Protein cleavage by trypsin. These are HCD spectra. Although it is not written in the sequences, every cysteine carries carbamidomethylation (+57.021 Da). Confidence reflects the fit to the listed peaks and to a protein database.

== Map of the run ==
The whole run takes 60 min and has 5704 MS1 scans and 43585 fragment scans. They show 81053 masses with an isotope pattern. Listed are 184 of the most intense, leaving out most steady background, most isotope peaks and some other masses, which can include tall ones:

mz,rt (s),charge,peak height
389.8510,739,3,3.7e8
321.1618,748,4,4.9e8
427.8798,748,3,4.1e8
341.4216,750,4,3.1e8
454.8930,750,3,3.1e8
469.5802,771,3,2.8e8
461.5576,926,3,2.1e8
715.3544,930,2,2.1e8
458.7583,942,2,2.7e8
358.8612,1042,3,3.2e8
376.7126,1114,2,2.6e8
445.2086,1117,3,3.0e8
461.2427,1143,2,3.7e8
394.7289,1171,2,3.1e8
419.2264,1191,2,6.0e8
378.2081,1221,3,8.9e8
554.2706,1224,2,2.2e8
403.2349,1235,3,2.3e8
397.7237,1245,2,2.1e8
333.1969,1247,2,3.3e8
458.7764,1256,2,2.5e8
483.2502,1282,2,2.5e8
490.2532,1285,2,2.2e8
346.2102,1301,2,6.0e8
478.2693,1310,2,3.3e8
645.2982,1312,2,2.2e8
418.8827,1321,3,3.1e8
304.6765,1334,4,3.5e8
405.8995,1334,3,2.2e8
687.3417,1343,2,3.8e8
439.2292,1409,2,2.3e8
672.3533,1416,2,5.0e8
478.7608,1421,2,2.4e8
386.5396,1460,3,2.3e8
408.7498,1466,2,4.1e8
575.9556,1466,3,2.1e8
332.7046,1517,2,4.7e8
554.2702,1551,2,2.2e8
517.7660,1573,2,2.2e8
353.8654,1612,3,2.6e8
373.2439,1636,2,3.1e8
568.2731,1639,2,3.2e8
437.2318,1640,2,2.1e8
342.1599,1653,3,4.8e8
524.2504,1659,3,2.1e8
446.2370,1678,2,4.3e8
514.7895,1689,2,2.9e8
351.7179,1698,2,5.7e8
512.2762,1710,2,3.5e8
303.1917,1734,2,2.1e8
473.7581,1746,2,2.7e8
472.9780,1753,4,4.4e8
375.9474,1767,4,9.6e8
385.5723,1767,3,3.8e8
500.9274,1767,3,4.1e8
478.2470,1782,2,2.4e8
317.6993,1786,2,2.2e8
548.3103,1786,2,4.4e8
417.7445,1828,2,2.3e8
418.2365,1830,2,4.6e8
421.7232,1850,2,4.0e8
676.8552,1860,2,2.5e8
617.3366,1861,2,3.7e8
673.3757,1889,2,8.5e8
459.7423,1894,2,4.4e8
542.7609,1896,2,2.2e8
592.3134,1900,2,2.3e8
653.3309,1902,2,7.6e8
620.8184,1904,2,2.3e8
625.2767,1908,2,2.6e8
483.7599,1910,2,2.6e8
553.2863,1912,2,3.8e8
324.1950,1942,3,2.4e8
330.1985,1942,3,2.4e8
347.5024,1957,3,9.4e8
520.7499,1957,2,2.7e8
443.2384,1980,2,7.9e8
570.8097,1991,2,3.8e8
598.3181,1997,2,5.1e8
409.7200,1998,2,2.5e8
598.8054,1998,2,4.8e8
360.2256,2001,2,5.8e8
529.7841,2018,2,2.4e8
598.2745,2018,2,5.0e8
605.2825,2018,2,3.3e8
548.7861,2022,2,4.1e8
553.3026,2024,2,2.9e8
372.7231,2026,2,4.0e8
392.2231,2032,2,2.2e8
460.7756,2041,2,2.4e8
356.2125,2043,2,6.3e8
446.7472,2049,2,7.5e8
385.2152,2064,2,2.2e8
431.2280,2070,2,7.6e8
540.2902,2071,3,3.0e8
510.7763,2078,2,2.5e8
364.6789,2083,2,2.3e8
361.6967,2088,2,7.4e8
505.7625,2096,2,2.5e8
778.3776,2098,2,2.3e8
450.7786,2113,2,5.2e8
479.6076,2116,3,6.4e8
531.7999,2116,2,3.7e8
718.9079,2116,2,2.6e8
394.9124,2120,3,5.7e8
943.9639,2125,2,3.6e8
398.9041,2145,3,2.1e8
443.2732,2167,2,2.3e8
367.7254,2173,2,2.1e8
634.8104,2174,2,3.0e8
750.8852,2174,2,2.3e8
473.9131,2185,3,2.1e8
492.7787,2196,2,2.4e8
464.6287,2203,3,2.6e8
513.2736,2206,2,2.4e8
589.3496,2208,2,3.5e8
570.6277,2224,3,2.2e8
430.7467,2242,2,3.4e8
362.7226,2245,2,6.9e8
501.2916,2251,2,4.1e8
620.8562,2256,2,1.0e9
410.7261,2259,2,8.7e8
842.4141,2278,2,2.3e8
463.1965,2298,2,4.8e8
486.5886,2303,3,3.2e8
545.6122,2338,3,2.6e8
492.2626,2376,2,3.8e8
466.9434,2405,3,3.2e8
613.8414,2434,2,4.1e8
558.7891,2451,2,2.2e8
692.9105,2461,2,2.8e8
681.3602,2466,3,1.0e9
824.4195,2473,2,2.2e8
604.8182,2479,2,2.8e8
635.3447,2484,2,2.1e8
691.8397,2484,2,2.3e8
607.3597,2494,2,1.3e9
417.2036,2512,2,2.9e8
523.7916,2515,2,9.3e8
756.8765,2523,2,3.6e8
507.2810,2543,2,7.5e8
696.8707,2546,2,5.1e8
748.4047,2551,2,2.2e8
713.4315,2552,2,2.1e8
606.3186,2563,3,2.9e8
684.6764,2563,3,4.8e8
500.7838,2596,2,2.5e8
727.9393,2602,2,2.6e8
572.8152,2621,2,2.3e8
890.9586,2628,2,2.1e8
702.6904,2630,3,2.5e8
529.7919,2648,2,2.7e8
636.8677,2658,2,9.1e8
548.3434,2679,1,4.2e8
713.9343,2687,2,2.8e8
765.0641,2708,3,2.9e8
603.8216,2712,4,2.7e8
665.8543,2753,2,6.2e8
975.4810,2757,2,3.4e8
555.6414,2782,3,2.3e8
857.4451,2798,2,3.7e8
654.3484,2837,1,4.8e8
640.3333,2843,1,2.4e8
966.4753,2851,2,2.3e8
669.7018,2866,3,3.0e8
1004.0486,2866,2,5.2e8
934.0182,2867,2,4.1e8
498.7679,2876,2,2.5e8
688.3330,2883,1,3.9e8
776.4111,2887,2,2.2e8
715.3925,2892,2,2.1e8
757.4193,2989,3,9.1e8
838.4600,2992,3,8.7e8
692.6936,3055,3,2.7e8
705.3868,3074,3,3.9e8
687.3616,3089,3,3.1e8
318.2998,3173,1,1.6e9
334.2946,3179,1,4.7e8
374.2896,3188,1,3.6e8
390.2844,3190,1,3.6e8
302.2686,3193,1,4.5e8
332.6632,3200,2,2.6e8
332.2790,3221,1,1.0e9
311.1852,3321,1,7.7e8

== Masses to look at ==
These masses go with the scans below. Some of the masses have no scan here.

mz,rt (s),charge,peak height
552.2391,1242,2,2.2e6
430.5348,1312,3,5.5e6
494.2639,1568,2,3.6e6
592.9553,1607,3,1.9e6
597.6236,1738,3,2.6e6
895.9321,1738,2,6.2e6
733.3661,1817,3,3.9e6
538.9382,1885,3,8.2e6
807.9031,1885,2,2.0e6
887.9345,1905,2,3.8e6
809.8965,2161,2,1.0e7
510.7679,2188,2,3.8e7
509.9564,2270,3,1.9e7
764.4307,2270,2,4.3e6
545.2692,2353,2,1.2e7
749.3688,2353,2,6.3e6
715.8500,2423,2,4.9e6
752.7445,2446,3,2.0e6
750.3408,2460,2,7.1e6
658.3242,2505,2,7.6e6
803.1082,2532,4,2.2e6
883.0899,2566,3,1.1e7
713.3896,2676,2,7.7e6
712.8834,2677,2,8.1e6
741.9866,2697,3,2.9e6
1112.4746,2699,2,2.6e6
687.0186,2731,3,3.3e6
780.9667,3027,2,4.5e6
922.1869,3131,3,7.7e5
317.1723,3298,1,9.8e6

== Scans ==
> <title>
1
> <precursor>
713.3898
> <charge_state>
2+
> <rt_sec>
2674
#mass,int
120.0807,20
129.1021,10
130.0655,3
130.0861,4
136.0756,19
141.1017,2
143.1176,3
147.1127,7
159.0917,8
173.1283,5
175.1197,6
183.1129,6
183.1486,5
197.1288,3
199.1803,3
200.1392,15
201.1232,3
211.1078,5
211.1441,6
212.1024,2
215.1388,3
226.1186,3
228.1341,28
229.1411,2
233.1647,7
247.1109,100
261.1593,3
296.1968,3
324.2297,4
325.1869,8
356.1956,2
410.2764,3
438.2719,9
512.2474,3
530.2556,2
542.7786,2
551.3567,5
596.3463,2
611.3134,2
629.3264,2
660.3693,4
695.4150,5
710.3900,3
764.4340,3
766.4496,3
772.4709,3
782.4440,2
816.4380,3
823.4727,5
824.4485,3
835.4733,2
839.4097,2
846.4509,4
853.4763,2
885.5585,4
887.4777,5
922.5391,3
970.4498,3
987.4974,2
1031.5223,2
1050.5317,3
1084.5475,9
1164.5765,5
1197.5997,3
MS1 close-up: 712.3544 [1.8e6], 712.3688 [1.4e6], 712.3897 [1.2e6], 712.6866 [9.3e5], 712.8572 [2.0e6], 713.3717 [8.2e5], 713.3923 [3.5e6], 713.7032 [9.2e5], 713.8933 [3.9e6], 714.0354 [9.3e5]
Shortlist: {"INLPYNFSVMVK picked at isotope +1": "90%"}
Fragment annotation:
147.11	y1+
710.39	y6+
987.50	y8+
1084.55	y9+
542.78	y9++
228.13	b2+
438.27	b4+
129.10	y1-H2O+
130.09	y1-NH3+
211.11	b2-NH3+
1031.52	b9-NH3+
200.14	a2+
410.28	a4+
325.19	int(NLP)
120.08	immonium F
136.08	immonium Y

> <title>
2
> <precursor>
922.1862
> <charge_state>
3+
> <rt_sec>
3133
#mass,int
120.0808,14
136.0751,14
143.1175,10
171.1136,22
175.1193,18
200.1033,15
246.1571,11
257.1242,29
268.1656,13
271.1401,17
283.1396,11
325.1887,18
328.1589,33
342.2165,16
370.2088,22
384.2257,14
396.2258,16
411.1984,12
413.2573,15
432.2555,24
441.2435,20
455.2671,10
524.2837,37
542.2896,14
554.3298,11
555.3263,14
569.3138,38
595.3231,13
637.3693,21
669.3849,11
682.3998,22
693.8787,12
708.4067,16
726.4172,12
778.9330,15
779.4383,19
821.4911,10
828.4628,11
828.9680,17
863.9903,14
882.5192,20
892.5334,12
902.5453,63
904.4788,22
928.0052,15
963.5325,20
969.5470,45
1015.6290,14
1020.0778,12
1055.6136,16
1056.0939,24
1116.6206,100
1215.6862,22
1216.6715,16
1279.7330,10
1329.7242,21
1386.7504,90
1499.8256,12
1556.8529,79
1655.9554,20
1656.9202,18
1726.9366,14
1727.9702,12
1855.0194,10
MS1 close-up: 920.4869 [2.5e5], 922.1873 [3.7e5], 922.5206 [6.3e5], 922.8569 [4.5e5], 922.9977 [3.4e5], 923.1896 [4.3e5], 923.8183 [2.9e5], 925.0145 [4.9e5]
Shortlist: {"IGAGAATIALAGAAVGIGNVFSSLIHSVAR": "99%"}
Fragment annotation:
175.12	y1+
246.16	y2+
432.26	y4+
569.31	y5+
682.40	y6+
882.52	y8+
969.55	y9+
1116.62	y10+
1215.69	y11+
1329.72	y12+
1386.75	y13+
693.88	y13++
1499.83	y14+
1556.85	y15+
778.93	y15++
1655.96	y16+
828.46	y16++
1726.94	y17+
863.99	y17++
1855.02	y19+
928.01	y19++
963.53	y20++
1020.08	y21++
171.11	b2+
370.21	b5+
441.24	b6+
542.29	b7+
726.42	b9+
524.28	b7-H2O+
637.37	b8-H2O+
708.41	b9-H2O+
821.49	b10-H2O+
892.53	b11-H2O+
143.12	a2+
342.22	a5+
200.10	int(AGA)
257.12	int(GAGA)
271.14	int(GNV)
384.23	int(IGNV)
120.08	immonium F
779.44	y15++ iso1
828.97	y16++ iso1

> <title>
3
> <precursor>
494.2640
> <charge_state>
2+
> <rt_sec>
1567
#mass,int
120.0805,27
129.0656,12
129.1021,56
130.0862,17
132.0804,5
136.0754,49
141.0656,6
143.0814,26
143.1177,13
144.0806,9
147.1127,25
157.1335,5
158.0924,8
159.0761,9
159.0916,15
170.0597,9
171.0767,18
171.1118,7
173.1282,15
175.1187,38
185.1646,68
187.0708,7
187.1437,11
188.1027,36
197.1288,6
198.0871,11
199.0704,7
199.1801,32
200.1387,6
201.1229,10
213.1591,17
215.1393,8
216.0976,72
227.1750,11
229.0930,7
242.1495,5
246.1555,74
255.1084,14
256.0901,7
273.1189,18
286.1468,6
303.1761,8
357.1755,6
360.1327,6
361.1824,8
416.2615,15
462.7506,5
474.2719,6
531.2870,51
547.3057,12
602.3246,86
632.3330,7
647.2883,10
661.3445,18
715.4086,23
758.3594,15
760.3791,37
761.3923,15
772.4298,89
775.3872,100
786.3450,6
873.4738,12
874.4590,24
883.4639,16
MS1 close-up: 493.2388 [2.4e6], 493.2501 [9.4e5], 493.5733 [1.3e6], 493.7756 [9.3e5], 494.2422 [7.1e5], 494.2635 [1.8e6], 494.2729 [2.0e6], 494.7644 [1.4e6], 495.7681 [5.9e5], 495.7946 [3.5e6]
Shortlist: {"NTGLAGLD[Methyl]GR": "65%", "NTGLAGLDGR[Methyl]": "15%", "another sequence or form": "20%"}
Fragment annotation, assuming the first:
175.12	y1+
361.18	y3+
531.29	y5+
602.32	y6+
715.41	y7+
772.43	y8+
873.47	y9+
216.10	b2+
273.12	b3+
158.09	y1-NH3+
198.09	b2-H2O+
199.07	b2-NH3+
255.11	b3-H2O+
256.09	b3-NH3+
188.10	a2+
242.15	int(GLA)
357.18	int(GLD[Methyl]G)

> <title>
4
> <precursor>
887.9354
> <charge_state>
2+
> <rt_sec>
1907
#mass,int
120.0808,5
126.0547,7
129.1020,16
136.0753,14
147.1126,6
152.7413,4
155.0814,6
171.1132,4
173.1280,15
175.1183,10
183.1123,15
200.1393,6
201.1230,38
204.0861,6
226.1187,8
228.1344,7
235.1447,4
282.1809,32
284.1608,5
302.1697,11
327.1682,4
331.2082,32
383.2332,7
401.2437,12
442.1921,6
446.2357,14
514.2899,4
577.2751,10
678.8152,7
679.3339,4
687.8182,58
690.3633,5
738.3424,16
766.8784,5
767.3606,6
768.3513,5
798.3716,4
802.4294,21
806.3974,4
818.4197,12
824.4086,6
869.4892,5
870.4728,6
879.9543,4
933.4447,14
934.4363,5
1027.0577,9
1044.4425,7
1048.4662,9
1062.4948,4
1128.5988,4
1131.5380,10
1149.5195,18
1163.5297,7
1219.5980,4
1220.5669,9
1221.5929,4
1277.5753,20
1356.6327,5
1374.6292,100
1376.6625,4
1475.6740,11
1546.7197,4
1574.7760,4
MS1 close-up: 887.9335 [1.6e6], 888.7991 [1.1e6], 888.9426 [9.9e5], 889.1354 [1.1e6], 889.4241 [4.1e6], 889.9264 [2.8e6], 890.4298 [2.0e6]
Shortlist: {"VTVTPGATDDQIMDGVR": "99%"}
Fragment annotation:
175.12	y1+
331.21	y3+
446.24	y4+
577.28	y5+
690.36	y6+
818.42	y7+
933.44	y8+
1048.47	y9+
1149.52	y10+
1220.57	y11+
1277.58	y12+
1374.63	y13+
687.82	y13++
1475.67	y14+
738.34	y14++
201.12	b2+
678.82	y13-H2O++
183.11	b2-H2O+
282.18	b3-H2O+
824.41	b9-H2O+
173.13	a2+
155.08	int(PG)
226.12	int(PGA)
284.16	int(TVT-H2O)
302.17	int(TVT)
327.17	int(TPGA)
442.19	int(PGATD)

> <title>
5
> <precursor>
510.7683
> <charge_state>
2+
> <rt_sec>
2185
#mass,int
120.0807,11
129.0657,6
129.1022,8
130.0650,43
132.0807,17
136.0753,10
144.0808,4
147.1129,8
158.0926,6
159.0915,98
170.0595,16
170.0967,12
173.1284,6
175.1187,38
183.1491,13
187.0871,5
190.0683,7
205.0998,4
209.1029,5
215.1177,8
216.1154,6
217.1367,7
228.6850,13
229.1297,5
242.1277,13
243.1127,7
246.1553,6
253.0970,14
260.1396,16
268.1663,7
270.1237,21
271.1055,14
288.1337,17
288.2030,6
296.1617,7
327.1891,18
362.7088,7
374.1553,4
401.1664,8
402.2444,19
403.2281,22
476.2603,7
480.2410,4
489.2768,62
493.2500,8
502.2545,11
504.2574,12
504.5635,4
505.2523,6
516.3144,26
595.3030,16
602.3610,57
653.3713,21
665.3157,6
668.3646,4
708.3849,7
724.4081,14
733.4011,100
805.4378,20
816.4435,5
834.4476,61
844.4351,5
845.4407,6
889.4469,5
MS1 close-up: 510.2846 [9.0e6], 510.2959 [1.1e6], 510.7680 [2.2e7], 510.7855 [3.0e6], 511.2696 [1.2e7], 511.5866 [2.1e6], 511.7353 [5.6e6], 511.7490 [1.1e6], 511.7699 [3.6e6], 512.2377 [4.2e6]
Shortlist: {"WTMLSGVAR": "99%"}
Fragment annotation:
175.12	y1+
246.16	y2+
402.24	y4+
489.28	y5+
602.36	y6+
733.40	y7+
834.45	y8+
288.13	b2+
158.09	y1-NH3+
229.13	y2-NH3+
816.44	y8-H2O+
270.12	b2-H2O+
401.17	b3-H2O+
260.14	a2+
502.25	precursor-NH3++
159.09	immonium W

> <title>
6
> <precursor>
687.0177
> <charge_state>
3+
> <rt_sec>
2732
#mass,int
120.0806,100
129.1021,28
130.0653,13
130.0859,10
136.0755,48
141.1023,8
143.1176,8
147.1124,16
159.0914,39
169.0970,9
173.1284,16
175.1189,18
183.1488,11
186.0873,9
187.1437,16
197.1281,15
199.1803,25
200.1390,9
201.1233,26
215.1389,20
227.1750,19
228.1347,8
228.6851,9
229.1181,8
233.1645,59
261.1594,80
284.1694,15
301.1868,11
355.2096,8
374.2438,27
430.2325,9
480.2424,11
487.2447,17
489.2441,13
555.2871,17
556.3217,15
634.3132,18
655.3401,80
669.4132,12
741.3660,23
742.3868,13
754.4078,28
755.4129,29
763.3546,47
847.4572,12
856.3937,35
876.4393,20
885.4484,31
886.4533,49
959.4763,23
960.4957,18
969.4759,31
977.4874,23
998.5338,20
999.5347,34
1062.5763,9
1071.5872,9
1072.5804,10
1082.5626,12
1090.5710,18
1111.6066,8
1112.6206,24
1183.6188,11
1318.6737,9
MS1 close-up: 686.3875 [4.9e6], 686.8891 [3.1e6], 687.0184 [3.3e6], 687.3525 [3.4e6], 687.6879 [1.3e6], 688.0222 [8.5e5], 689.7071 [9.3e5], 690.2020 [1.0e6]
Shortlist: {"RMAQFELTLLDWAEAHK": "99%"}
Fragment annotation:
147.11	y1+
284.17	y2+
355.21	y3+
555.29	y5+
741.37	y6+
856.39	y7+
969.48	y8+
1082.56	y9+
1183.62	y10+
886.45	y15++
487.24	b4+
634.31	b5+
763.35	b6+
876.44	b7+
977.49	b8+
489.24	b8++
1090.57	b9+
1318.67	b11+
129.10	y1-H2O+
130.09	y1-NH3+
959.48	b8-H2O+
480.24	b8-H2O++
1062.58	a9+
187.14	int(LT-CO)
197.13	int(LT-H2O)
199.18	int(LL-CO)
201.12	int(LD-CO)
215.14	int(LT)
227.18	int(LL)
229.12	int(LD)
120.08	immonium F
159.09	immonium W

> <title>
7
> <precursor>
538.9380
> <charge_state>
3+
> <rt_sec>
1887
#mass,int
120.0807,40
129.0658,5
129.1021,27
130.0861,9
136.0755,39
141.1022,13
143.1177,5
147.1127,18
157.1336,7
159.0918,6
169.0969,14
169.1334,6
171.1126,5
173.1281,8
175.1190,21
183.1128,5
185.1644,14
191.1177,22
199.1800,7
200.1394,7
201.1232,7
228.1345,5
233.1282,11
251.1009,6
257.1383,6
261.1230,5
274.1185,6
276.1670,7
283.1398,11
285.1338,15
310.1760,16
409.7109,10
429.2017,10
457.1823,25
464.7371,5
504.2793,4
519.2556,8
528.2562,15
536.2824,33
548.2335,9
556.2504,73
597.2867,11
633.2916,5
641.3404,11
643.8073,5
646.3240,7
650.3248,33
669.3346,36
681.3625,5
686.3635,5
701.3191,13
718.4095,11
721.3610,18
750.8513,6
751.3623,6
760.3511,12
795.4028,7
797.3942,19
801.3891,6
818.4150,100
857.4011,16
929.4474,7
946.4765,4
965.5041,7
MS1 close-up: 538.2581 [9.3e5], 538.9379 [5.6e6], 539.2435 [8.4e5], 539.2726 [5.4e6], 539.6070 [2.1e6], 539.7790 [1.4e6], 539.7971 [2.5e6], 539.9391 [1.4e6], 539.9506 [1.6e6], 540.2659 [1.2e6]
Shortlist: {"HFGDVLQPANPTYR": "99%"}
Fragment annotation:
175.12	y1+
536.28	y4+
650.32	y5+
721.36	y6+
818.42	y7+
409.71	y7++
946.48	y8+
285.13	b2+
457.18	b4+
556.25	b5+
669.33	b6+
797.39	b7+
519.26	y4-NH3+
801.39	y7-NH3+
929.45	y8-NH3+
464.74	y8-H2O++
257.14	a2+
528.26	a5+
641.34	a6+
141.10	int(PA-CO)
169.10	int(PA)
283.14	int(PAN)
120.08	immonium F
136.08	immonium Y

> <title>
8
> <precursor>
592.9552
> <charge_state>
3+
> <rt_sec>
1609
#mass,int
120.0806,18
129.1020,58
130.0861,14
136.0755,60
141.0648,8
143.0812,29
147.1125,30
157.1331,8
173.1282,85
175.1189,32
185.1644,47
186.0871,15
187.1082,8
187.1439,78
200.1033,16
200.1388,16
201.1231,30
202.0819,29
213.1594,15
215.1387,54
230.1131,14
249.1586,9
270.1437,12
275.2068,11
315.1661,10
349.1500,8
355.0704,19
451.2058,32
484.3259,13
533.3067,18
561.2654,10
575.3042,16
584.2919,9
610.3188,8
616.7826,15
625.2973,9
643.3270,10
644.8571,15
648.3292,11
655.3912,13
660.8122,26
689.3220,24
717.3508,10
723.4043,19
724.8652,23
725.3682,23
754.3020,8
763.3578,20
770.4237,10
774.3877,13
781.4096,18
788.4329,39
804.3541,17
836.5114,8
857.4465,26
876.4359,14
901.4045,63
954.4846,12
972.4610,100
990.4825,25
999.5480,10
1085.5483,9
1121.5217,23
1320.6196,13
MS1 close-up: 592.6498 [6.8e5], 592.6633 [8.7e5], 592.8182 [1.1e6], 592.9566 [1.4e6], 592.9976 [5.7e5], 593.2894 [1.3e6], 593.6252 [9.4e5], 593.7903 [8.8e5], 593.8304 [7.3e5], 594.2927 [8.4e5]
Shortlist: {"AASNIAQMNLDDTREK": "99%"}
Fragment annotation:
147.11	y1+
533.31	y4+
648.33	y5+
763.36	y6+
876.44	y7+
990.48	y8+
1121.52	y9+
561.27	y9++
625.30	y10++
1320.62	y11+
660.81	y11++
717.35	y12++
143.08	b2+
230.11	b3+
129.10	y1-H2O+
130.09	y1-NH3+
616.78	y10-NH3++
315.17	int(SNI)

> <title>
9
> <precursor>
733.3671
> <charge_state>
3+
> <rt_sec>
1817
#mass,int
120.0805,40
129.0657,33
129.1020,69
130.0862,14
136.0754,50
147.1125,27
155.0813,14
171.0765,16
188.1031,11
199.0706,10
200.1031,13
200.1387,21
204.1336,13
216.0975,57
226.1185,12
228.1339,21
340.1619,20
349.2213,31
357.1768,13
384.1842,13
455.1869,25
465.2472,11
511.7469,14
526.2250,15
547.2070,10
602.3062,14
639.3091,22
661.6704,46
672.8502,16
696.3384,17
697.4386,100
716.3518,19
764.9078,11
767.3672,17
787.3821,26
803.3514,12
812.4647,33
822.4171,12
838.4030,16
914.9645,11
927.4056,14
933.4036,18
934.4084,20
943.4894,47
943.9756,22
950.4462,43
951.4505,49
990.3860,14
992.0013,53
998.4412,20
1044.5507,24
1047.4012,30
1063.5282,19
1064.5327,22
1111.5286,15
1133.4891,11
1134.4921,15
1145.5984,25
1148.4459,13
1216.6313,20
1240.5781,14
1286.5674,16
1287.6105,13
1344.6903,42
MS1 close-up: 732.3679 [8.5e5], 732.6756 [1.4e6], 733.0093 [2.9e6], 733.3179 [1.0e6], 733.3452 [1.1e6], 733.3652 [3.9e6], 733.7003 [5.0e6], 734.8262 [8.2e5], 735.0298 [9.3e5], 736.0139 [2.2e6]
Shortlist: not identified

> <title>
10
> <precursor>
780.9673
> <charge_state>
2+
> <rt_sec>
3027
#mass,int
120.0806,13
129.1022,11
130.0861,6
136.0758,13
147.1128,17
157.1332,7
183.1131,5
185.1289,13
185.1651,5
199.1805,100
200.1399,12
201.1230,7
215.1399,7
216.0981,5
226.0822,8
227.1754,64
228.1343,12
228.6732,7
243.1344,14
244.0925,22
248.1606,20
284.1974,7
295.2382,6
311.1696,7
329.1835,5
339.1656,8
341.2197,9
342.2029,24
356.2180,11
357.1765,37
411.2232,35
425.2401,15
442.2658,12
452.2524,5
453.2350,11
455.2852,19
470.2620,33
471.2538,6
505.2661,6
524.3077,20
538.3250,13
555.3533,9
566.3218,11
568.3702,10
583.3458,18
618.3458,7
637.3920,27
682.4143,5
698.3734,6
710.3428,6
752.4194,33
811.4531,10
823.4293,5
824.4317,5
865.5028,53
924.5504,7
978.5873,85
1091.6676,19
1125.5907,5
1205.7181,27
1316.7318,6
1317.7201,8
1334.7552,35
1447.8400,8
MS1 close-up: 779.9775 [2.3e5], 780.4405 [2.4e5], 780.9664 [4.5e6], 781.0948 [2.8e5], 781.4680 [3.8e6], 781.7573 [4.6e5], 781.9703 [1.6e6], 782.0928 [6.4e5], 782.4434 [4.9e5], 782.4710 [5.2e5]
Shortlist: {"ILENILLDLLYTK": "99%"}
Fragment annotation:
147.11	y1+
248.16	y2+
411.22	y3+
524.31	y4+
637.39	y5+
752.42	y6+
865.50	y7+
978.59	y8+
1091.67	y9+
1205.72	y10+
1334.76	y11+
1447.84	y12+
227.18	b2+
356.22	b3+
470.26	b4+
583.35	b5+
129.10	y1-H2O+
130.09	y1-NH3+
1317.72	y11-NH3+
452.25	b4-H2O+
453.24	b4-NH3+
566.32	b5-NH3+
199.18	a2+
442.27	a4+
555.35	a5+
200.14	int(NI-CO)
215.14	int(LE-CO)
216.10	int(EN-CO)
226.08	int(EN-H2O)
228.13	int(NI)
243.13	int(LE)
244.09	int(EN)
339.17	int(LEN-H2O)
341.22	int(NIL)
342.20	int(LLD)
357.18	int(LEN)
455.29	int(ILLD)
505.27	int(DLLY)
136.08	immonium Y

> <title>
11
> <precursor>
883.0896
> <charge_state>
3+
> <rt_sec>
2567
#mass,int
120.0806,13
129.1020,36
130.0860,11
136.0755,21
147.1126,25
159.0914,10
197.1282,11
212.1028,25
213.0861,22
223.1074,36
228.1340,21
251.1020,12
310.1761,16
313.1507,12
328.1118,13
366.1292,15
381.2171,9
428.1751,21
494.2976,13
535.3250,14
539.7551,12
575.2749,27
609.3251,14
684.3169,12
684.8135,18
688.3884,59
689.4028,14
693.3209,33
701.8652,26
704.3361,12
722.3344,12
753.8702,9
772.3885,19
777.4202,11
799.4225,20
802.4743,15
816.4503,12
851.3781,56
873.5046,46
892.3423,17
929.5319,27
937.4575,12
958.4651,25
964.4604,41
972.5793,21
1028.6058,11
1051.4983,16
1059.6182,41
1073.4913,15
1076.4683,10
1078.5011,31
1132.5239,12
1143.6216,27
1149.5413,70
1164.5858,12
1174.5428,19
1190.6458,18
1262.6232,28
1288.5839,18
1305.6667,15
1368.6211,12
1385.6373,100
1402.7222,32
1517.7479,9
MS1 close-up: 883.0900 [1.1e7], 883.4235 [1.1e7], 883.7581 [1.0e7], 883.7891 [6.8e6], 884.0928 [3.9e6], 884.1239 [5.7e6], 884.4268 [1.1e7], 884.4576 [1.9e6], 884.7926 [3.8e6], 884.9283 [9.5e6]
Shortlist: {"KFTSEEEINALPNTDWYDLAYK": "99%"}
Fragment annotation:
147.11	y1+
310.18	y2+
381.22	y3+
494.30	y4+
609.33	y5+
772.39	y6+
958.47	y7+
1073.49	y8+
1174.54	y9+
1288.58	y10+
1385.64	y11+
693.32	y11++
722.33	b6+
851.38	b7+
964.46	b8+
1078.50	b9+
539.76	b9++
1149.54	b10+
575.27	b10++
1262.62	b11+
129.10	y1-H2O+
130.09	y1-NH3+
1368.62	y11-NH3+
684.32	y11-H2O++
684.81	y11-NH3++
1132.52	b10-NH3+
212.10	int(PN)
228.13	int(IN)
313.15	int(PNT)
428.18	int(PNTD)
120.08	immonium F
136.08	immonium Y
159.09	immonium W

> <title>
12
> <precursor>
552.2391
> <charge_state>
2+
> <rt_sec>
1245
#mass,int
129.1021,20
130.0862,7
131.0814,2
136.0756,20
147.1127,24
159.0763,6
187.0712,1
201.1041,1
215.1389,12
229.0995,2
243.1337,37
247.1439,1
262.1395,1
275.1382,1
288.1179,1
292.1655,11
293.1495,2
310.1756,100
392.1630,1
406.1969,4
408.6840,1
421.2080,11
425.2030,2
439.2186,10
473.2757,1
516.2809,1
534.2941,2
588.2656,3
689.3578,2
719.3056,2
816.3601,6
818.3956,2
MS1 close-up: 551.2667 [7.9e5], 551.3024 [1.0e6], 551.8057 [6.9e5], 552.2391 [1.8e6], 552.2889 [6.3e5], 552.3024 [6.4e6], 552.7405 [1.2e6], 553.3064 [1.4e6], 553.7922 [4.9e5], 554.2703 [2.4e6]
Shortlist: {"TGEPMYYDK": "99%"}
Fragment annotation:
147.11	y1+
262.14	y2+
425.20	y3+
588.27	y4+
719.31	y5+
816.36	y6+
408.68	y6++
159.08	b2+
288.12	b3+
129.10	y1-H2O+
130.09	y1-NH3+
131.08	a2+
392.16	int(PMY)
136.08	immonium Y

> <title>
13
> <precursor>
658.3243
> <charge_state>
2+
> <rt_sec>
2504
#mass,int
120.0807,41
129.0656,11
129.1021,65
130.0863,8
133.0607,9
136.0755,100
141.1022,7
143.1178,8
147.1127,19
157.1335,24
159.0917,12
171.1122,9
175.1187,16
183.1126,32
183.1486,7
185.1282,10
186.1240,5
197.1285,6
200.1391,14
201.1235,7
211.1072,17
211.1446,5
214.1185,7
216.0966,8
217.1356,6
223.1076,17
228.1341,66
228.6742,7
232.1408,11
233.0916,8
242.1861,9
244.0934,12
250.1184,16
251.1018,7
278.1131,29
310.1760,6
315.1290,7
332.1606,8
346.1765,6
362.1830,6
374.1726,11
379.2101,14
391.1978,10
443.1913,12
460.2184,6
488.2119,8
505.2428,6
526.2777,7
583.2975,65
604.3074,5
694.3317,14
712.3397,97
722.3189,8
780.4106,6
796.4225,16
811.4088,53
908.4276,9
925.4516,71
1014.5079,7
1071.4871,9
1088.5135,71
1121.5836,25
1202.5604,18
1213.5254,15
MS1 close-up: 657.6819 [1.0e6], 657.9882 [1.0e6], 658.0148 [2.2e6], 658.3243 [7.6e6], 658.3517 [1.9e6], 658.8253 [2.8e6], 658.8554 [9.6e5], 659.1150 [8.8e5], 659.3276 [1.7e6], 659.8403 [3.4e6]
Shortlist: {"LNYNVEGFFGR": "99%"}
Fragment annotation:
175.12	y1+
232.14	y2+
379.21	y3+
526.28	y4+
583.30	y5+
712.34	y6+
811.41	y7+
925.45	y8+
1088.51	y9+
1202.56	y10+
228.13	b2+
391.20	b3+
505.24	b4+
604.31	b5+
362.18	y3-NH3+
694.33	y6-H2O+
908.43	y8-NH3+
1071.49	y9-NH3+
211.11	b2-NH3+
374.17	b3-NH3+
488.21	b4-NH3+
200.14	a2+
186.12	int(NV-CO)
214.12	int(NV)
250.12	int(NY-CO)
278.11	int(NY)
120.08	immonium F
136.08	immonium Y

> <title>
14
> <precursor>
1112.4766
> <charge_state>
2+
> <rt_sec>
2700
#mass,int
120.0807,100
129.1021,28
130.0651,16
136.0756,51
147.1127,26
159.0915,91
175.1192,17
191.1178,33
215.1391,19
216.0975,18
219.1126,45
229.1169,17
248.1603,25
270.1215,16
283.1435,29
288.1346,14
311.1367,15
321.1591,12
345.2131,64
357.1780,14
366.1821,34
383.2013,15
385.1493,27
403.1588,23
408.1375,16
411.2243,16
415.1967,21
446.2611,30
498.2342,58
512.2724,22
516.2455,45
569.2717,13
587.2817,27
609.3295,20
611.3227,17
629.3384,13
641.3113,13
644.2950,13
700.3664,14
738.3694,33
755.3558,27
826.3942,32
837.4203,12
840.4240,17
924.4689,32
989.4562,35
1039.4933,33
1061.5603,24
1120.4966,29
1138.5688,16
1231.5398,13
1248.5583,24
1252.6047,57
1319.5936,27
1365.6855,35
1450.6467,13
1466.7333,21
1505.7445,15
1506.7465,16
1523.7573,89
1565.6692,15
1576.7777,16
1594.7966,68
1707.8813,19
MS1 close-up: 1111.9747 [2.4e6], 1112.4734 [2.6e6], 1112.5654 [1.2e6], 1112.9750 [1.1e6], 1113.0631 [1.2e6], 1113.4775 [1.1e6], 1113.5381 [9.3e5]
Shortlist: {"AFFYEDMAQMYANETYTK picked at isotope +1": "99%"}
Fragment annotation:
147.11	y1+
248.16	y2+
411.22	y3+
512.27	y4+
641.31	y5+
755.36	y6+
826.39	y7+
989.46	y8+
1120.50	y9+
1248.56	y10+
1319.59	y11+
1450.65	y12+
1565.67	y13+
219.11	b2+
366.18	b3+
129.10	y1-H2O+
1231.54	y10-NH3+
191.12	a2+
408.14	int(YED)
120.08	immonium F
136.08	immonium Y

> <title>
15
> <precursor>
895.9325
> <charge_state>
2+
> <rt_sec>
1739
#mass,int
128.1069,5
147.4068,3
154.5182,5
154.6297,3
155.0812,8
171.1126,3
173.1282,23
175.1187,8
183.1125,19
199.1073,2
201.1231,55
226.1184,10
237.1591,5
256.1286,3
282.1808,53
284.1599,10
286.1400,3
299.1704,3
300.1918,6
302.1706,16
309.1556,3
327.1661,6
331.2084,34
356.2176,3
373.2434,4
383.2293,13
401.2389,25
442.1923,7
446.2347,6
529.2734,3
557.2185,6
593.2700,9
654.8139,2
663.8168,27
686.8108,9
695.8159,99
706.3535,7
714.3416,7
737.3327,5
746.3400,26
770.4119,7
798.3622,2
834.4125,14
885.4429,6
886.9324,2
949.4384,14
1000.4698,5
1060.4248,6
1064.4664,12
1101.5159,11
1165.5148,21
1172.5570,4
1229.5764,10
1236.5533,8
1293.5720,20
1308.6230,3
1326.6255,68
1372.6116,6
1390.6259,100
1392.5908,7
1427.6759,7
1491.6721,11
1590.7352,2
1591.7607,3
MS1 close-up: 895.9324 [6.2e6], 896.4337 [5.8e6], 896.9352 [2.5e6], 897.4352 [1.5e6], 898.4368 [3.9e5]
Compared with scan 4, the neutral mass is about 15.99 Da heavier. Recurring here: scan 4's b2+, y1+, y3+ and y4+. Shifted by that mass: scan 4's y5+ to 593.27, y6+ to 706.35, y7+ to 834.41, y8+ to 949.44, y9+ to 1064.47.
Shortlist: {"VTVTPGATDDQIM[Oxidation]DGVR": "99%"}
Fragment annotation:
175.12	y1+
331.21	y3+
446.23	y4+
593.27	y5+
706.35	y6+
834.41	y7+
949.44	y8+
1064.47	y9+
1165.51	y10+
1236.55	y11+
1293.57	y12+
1390.63	y13+
695.82	y13++
1491.67	y14+
746.34	y14++
1590.74	y15+
201.12	b2+
300.19	b3+
401.24	b4+
529.27	y5-CH4SO+
770.41	y7-CH4SO+
885.44	y8-CH4SO+
1000.47	y9-CH4SO+
1101.52	y10-CH4SO+
1172.56	y11-CH4SO+
1229.58	y12-CH4SO+
1326.63	y13-CH4SO+
1372.61	y13-H2O+
663.82	y13-CH4SO++
686.81	y13-H2O++
1427.68	y14-CH4SO+
714.34	y14-CH4SO++
737.33	y14-H2O++
183.11	b2-H2O+
282.18	b3-H2O+
383.23	b4-H2O+
173.13	a2+
373.24	a4+
886.93	precursor-H2O++
155.08	int(PG)
171.11	int(TP-CO)
199.11	int(TP)
226.12	int(PGA)
256.13	int(TPG)
284.16	int(TVT-H2O)
302.17	int(TVT)
327.17	int(TPGA)
442.19	int(PGATD)
557.22	int(PGATDD)

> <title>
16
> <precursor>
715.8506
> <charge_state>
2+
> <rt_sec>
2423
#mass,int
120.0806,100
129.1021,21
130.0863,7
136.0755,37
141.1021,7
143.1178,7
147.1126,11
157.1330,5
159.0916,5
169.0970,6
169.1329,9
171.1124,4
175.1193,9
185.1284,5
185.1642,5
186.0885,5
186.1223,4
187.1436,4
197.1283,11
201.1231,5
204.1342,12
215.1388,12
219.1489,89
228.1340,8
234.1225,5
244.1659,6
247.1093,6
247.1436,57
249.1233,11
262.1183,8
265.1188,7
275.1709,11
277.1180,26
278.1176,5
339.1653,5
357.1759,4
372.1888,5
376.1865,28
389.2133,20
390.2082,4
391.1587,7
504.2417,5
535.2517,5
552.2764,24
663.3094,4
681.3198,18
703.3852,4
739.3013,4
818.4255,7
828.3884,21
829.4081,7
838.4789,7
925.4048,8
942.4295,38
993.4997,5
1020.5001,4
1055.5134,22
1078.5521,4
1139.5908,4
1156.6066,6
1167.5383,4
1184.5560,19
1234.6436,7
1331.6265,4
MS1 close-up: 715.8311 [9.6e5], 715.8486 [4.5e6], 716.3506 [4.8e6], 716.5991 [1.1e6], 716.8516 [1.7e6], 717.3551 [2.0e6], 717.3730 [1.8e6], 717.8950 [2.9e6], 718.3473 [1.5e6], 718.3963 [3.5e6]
Shortlist: {"VFEINFEYNAGK": "99%"}
Fragment annotation:
147.11	y1+
204.13	y2+
275.17	y3+
389.21	y4+
552.28	y5+
681.32	y6+
828.39	y7+
942.43	y8+
1055.51	y9+
1184.56	y10+
1331.63	y11+
247.14	b2+
376.19	b3+
129.10	y1-H2O+
130.09	y1-NH3+
186.12	y2-H2O+
372.19	y4-NH3+
535.25	y5-NH3+
663.31	y6-H2O+
925.40	y8-NH3+
1167.54	y10-NH3+
219.15	a2+
186.09	int(NA)
228.13	int(IN)
234.12	int(NF-CO)
249.12	int(FE-CO)
262.12	int(NF)
277.12	int(FE)
339.17	int(EIN-H2O)
357.18	int(EIN)
391.16	int(NFE)
504.24	int(FEIN)
120.08	immonium F
136.08	immonium Y

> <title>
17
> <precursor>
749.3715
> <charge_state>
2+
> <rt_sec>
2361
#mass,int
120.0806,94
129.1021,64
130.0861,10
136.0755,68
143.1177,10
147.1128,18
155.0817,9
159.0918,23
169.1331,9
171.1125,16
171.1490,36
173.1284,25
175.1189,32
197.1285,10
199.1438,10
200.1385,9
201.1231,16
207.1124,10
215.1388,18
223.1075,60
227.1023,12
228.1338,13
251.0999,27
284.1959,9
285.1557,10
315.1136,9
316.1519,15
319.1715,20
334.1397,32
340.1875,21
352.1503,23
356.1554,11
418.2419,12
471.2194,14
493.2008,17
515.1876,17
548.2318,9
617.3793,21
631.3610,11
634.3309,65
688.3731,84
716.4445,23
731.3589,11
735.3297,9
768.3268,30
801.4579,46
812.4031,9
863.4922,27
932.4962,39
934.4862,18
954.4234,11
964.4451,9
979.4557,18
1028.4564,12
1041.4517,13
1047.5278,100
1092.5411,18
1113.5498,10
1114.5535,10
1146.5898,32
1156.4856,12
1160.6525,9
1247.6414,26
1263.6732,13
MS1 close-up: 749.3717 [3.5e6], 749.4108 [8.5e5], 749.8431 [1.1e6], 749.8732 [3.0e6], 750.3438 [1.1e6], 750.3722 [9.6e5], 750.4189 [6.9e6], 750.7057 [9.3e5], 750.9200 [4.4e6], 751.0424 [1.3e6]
Shortlist: {"SYTVDMLGNVVGSR": "99%"}
Fragment annotation:
175.12	y1+
319.17	y3+
418.24	y4+
631.36	y6+
688.37	y7+
801.46	y8+
932.50	y9+
1047.53	y10+
1146.59	y11+
1247.64	y12+
251.10	b2+
352.15	b3+
334.14	b3-H2O+
548.23	b5-H2O+
223.11	a2+
143.12	int(LG-CO)
171.11	int(LG)
171.15	int(VV-CO)
173.13	int(TV-CO)
199.14	int(VV)
201.12	int(TV)
285.16	int(LGN)
316.15	int(TVD)
136.08	immonium Y

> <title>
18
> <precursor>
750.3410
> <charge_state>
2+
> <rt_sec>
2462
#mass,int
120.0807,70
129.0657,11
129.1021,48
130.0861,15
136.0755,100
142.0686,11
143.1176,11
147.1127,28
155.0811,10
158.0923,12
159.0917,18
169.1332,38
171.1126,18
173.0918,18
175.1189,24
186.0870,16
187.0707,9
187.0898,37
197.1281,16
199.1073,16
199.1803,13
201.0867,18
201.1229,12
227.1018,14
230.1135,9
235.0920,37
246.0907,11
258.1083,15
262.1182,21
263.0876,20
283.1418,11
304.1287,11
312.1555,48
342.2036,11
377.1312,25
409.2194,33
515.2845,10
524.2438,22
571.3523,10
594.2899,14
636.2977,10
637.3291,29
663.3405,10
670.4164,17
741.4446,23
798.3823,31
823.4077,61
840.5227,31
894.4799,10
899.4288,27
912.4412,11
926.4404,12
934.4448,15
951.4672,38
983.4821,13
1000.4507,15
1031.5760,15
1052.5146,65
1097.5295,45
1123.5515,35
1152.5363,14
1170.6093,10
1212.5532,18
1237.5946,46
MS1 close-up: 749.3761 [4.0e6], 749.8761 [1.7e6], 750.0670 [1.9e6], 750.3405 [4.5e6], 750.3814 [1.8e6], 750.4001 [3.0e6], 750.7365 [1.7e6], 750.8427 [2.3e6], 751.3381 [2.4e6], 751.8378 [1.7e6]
Shortlist: {"MMNATQWIDYAR": "99%"}
Fragment annotation:
175.12	y1+
409.22	y3+
524.24	y4+
637.33	y5+
823.41	y6+
951.47	y7+
1052.51	y8+
1123.55	y9+
1237.59	y10+
263.09	b2+
377.13	b3+
158.09	y1-NH3+
934.44	y7-NH3+
235.09	a2+
136.08	immonium Y
159.09	immonium W

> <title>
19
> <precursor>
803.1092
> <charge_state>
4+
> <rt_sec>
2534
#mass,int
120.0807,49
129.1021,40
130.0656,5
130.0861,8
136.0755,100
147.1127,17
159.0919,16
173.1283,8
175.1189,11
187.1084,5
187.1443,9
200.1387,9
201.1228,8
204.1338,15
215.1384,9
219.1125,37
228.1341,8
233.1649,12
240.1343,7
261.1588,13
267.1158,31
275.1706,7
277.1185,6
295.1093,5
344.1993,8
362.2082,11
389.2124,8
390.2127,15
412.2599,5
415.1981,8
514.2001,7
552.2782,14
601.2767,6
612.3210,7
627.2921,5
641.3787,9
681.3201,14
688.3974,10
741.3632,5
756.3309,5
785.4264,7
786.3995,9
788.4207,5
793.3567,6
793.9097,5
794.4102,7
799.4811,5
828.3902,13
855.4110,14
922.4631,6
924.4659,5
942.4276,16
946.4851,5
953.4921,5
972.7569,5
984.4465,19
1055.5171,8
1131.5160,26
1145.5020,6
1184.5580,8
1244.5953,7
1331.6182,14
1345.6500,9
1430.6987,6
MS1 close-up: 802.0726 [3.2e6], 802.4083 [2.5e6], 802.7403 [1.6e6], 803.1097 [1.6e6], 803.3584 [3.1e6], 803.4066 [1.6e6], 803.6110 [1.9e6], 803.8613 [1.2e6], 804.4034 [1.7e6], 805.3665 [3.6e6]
Relative to scan 16, the neutral mass is about 1778.72 Da heavier. The peaks in common include scan 16's y4+, y5+, y6+, y7+, y8+, y9+, y10+ and y11+.
Shortlist: {"YMDNFHIEGDGNEEKVFEINFEYNAGK": "99%"}
Fragment annotation:
147.11	y1+
204.13	y2+
275.17	y3+
389.21	y4+
552.28	y5+
681.32	y6+
828.39	y7+
942.43	y8+
1055.52	y9+
1184.56	y10+
1331.62	y11+
1430.70	y12+
295.11	b2+
129.10	y1-H2O+
130.09	y1-NH3+
187.11	y2-NH3+
267.12	a2+
200.14	int(IN-CO)
228.13	int(IN)
277.12	int(FE)
514.20	int(DNFH)
120.08	immonium F
136.08	immonium Y

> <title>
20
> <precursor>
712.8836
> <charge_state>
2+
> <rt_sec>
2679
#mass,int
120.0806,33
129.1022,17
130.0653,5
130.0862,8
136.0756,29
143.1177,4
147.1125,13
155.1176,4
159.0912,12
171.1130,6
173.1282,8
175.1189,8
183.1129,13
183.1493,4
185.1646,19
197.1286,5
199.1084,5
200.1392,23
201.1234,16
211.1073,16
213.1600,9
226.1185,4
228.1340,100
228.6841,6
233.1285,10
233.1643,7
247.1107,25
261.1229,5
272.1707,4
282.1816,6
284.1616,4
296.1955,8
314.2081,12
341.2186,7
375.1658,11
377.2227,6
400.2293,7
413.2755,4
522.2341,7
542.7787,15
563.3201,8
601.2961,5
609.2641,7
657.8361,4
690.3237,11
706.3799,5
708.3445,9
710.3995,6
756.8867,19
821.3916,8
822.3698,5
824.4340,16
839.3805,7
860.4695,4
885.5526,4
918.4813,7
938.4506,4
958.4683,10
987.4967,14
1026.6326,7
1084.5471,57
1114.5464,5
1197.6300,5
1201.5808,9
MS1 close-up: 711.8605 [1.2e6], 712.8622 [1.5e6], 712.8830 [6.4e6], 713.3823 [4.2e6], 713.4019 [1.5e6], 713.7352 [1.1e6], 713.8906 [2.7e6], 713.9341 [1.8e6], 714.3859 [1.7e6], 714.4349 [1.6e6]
Shortlist: {"INLPYNFSVMVK": "99%"}
Fragment annotation:
147.11	y1+
377.22	y3+
563.32	y5+
710.40	y6+
824.43	y7+
987.50	y8+
1084.55	y9+
542.78	y9++
1197.63	y10+
228.13	b2+
341.22	b3+
129.10	y1-H2O+
130.09	y1-NH3+
211.11	b2-NH3+
200.14	a2+
233.13	int(PY-CO)
261.12	int(PY)
375.17	int(PYN)
522.23	int(PYNF)
609.26	int(PYNFS)
120.08	immonium F
136.08	immonium Y

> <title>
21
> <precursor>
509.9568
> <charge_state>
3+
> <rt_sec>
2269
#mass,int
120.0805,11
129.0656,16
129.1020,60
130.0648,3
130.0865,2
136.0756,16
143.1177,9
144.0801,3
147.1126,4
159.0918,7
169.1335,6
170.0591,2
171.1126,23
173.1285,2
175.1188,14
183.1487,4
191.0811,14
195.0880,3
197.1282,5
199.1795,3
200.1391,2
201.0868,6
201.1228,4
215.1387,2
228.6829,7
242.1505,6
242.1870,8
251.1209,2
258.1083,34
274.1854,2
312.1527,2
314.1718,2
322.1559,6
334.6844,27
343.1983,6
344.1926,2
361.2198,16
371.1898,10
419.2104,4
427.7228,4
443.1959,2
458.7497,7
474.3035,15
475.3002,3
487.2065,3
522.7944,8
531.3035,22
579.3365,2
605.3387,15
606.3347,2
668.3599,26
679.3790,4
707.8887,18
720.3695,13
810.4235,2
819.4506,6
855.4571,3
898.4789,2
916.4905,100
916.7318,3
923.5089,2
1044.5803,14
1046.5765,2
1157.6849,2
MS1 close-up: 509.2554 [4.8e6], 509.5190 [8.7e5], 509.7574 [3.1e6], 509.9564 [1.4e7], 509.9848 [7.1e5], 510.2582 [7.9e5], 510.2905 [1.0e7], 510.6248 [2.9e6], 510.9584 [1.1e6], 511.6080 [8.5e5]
Shortlist: {"LGAEIKPVDMLSVR": "99%"}
Fragment annotation:
175.12	y1+
274.19	y2+
361.22	y3+
474.30	y4+
605.34	y5+
720.37	y6+
819.45	y7+
916.49	y8+
458.75	y8++
1044.58	y9+
522.79	y9++
1157.68	y10+
579.34	y10++
679.38	y12++
707.89	y13++
171.11	b2+
242.15	b3+
371.19	b4+
923.51	b9+
344.19	y3-NH3+
898.48	y8-H2O+
668.36	b13-H2O++
143.12	a2+
343.20	a4+
129.07	int(GA)
169.13	int(PV-CO)
173.13	int(LS-CO)
197.13	int(PV)
201.09	int(AE)
201.12	int(LS)
242.19	int(IK)
258.11	int(GAE)
312.15	int(PVD)
314.17	int(AEI)
443.20	int(PVDM)

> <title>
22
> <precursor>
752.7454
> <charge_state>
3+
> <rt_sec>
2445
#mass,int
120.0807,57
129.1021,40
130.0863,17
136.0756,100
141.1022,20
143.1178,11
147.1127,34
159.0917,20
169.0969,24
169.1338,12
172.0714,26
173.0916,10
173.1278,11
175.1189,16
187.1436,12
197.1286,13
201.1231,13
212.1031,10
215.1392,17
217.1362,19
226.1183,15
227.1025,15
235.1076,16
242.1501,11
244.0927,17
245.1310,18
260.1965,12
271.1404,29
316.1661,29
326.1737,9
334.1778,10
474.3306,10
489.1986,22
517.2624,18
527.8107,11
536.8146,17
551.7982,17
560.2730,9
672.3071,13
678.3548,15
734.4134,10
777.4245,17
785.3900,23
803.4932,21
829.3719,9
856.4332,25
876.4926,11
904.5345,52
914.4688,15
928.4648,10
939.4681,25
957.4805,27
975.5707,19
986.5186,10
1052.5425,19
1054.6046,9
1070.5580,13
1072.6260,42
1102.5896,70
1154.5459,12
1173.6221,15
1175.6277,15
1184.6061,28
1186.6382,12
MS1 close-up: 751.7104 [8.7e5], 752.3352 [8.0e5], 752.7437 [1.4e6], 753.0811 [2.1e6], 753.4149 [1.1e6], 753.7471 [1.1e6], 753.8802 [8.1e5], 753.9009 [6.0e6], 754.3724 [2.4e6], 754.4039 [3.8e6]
Shortlist: {"NGVYTHIATLNPATSEITLIK": "99%"}
Fragment annotation:
147.11	y1+
260.20	y2+
187.14	y3++
474.33	y4+
803.49	y7+
904.53	y8+
975.57	y9+
1072.63	y10+
536.81	y10++
172.07	b2+
271.14	b3+
672.31	b6+
785.39	b7+
856.43	b8+
957.48	b9+
1070.56	b10+
1184.61	b11+
129.10	y1-H2O+
130.09	y1-NH3+
1054.60	y10-H2O+
527.81	y10-H2O++
939.47	b9-H2O+
1052.54	b10-H2O+
141.10	int(PA-CO)
169.10	int(PA)
173.09	int(AT)
197.13	int(TL-H2O)
212.10	int(NP)
215.14	int(TL)
136.08	immonium Y

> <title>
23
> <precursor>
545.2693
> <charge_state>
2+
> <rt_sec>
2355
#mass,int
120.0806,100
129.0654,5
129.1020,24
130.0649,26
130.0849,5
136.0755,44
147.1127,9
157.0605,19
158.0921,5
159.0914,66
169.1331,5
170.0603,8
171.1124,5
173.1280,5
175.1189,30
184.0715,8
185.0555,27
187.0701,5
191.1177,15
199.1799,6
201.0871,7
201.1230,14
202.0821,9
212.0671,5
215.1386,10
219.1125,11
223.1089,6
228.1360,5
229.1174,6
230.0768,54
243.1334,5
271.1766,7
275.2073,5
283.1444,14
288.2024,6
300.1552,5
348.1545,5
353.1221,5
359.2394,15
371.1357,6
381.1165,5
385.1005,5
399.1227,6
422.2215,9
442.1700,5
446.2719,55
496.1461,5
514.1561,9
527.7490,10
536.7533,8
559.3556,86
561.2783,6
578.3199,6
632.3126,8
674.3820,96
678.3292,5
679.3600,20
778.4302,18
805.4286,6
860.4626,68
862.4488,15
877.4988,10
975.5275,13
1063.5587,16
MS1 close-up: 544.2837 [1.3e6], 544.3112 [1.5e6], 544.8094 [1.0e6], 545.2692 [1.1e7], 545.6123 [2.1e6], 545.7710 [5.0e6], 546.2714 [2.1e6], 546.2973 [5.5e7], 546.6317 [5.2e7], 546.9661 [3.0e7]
Shortlist: {"NN[Deamidated]WDLSALR": "65%", "N[Deamidated]NWDLSALR": "30%"}
Fragment annotation, assuming the first:
175.12	y1+
288.20	y2+
359.24	y3+
446.27	y4+
559.36	y5+
674.38	y6+
860.46	y7+
230.08	b2+
158.09	y1-NH3+
271.18	y2-NH3+
422.22	y7-NH3++
212.07	b2-H2O+
514.16	b4-NH3+
202.08	a2+
536.75	precursor-NH3++
173.13	int(LS-CO)
201.12	int(LS)
229.12	int(DL)
159.09	immonium W

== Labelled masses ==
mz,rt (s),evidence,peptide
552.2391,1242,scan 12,TGEPMYYDK
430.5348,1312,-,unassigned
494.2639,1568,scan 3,NTGLAGLD[Methyl]GR (uncertain)
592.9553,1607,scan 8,AASNIAQMNLDDTREK
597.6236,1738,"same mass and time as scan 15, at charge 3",VTVTPGATDDQIM[Oxidation]DGVR
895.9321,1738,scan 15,VTVTPGATDDQIM[Oxidation]DGVR
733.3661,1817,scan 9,unassigned
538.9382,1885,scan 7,HFGDVLQPANPTYR
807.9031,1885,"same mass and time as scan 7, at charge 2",HFGDVLQPANPTYR
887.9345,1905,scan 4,VTVTPGATDDQIMDGVR
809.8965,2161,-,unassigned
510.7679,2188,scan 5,WTMLSGVAR
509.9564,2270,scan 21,LGAEIKPVDMLSVR
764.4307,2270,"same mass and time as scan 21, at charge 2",LGAEIKPVDMLSVR
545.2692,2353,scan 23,NN[Deamidated]WDLSALR (site uncertain)
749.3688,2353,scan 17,SYTVDMLGNVVGSR
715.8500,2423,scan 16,VFEINFEYNAGK
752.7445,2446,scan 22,NGVYTHIATLNPATSEITLIK
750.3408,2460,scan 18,MMNATQWIDYAR
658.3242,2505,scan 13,LNYNVEGFFGR
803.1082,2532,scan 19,YMDNFHIEGDGNEEKVFEINFEYNAGK
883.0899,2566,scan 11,KFTSEEEINALPNTDWYDLAYK
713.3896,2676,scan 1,INLPYNFSVMVK picked at isotope +1
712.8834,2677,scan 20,INLPYNFSVMVK
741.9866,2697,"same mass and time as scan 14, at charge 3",AFFYEDMAQMYANETYTK picked at isotope +1
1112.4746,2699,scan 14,AFFYEDMAQMYANETYTK picked at isotope +1
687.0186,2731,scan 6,RMAQFELTLLDWAEAHK
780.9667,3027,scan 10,ILENILLDLLYTK
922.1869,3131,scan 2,IGAGAATIALAGAAVGIGNVFSSLIHSVAR
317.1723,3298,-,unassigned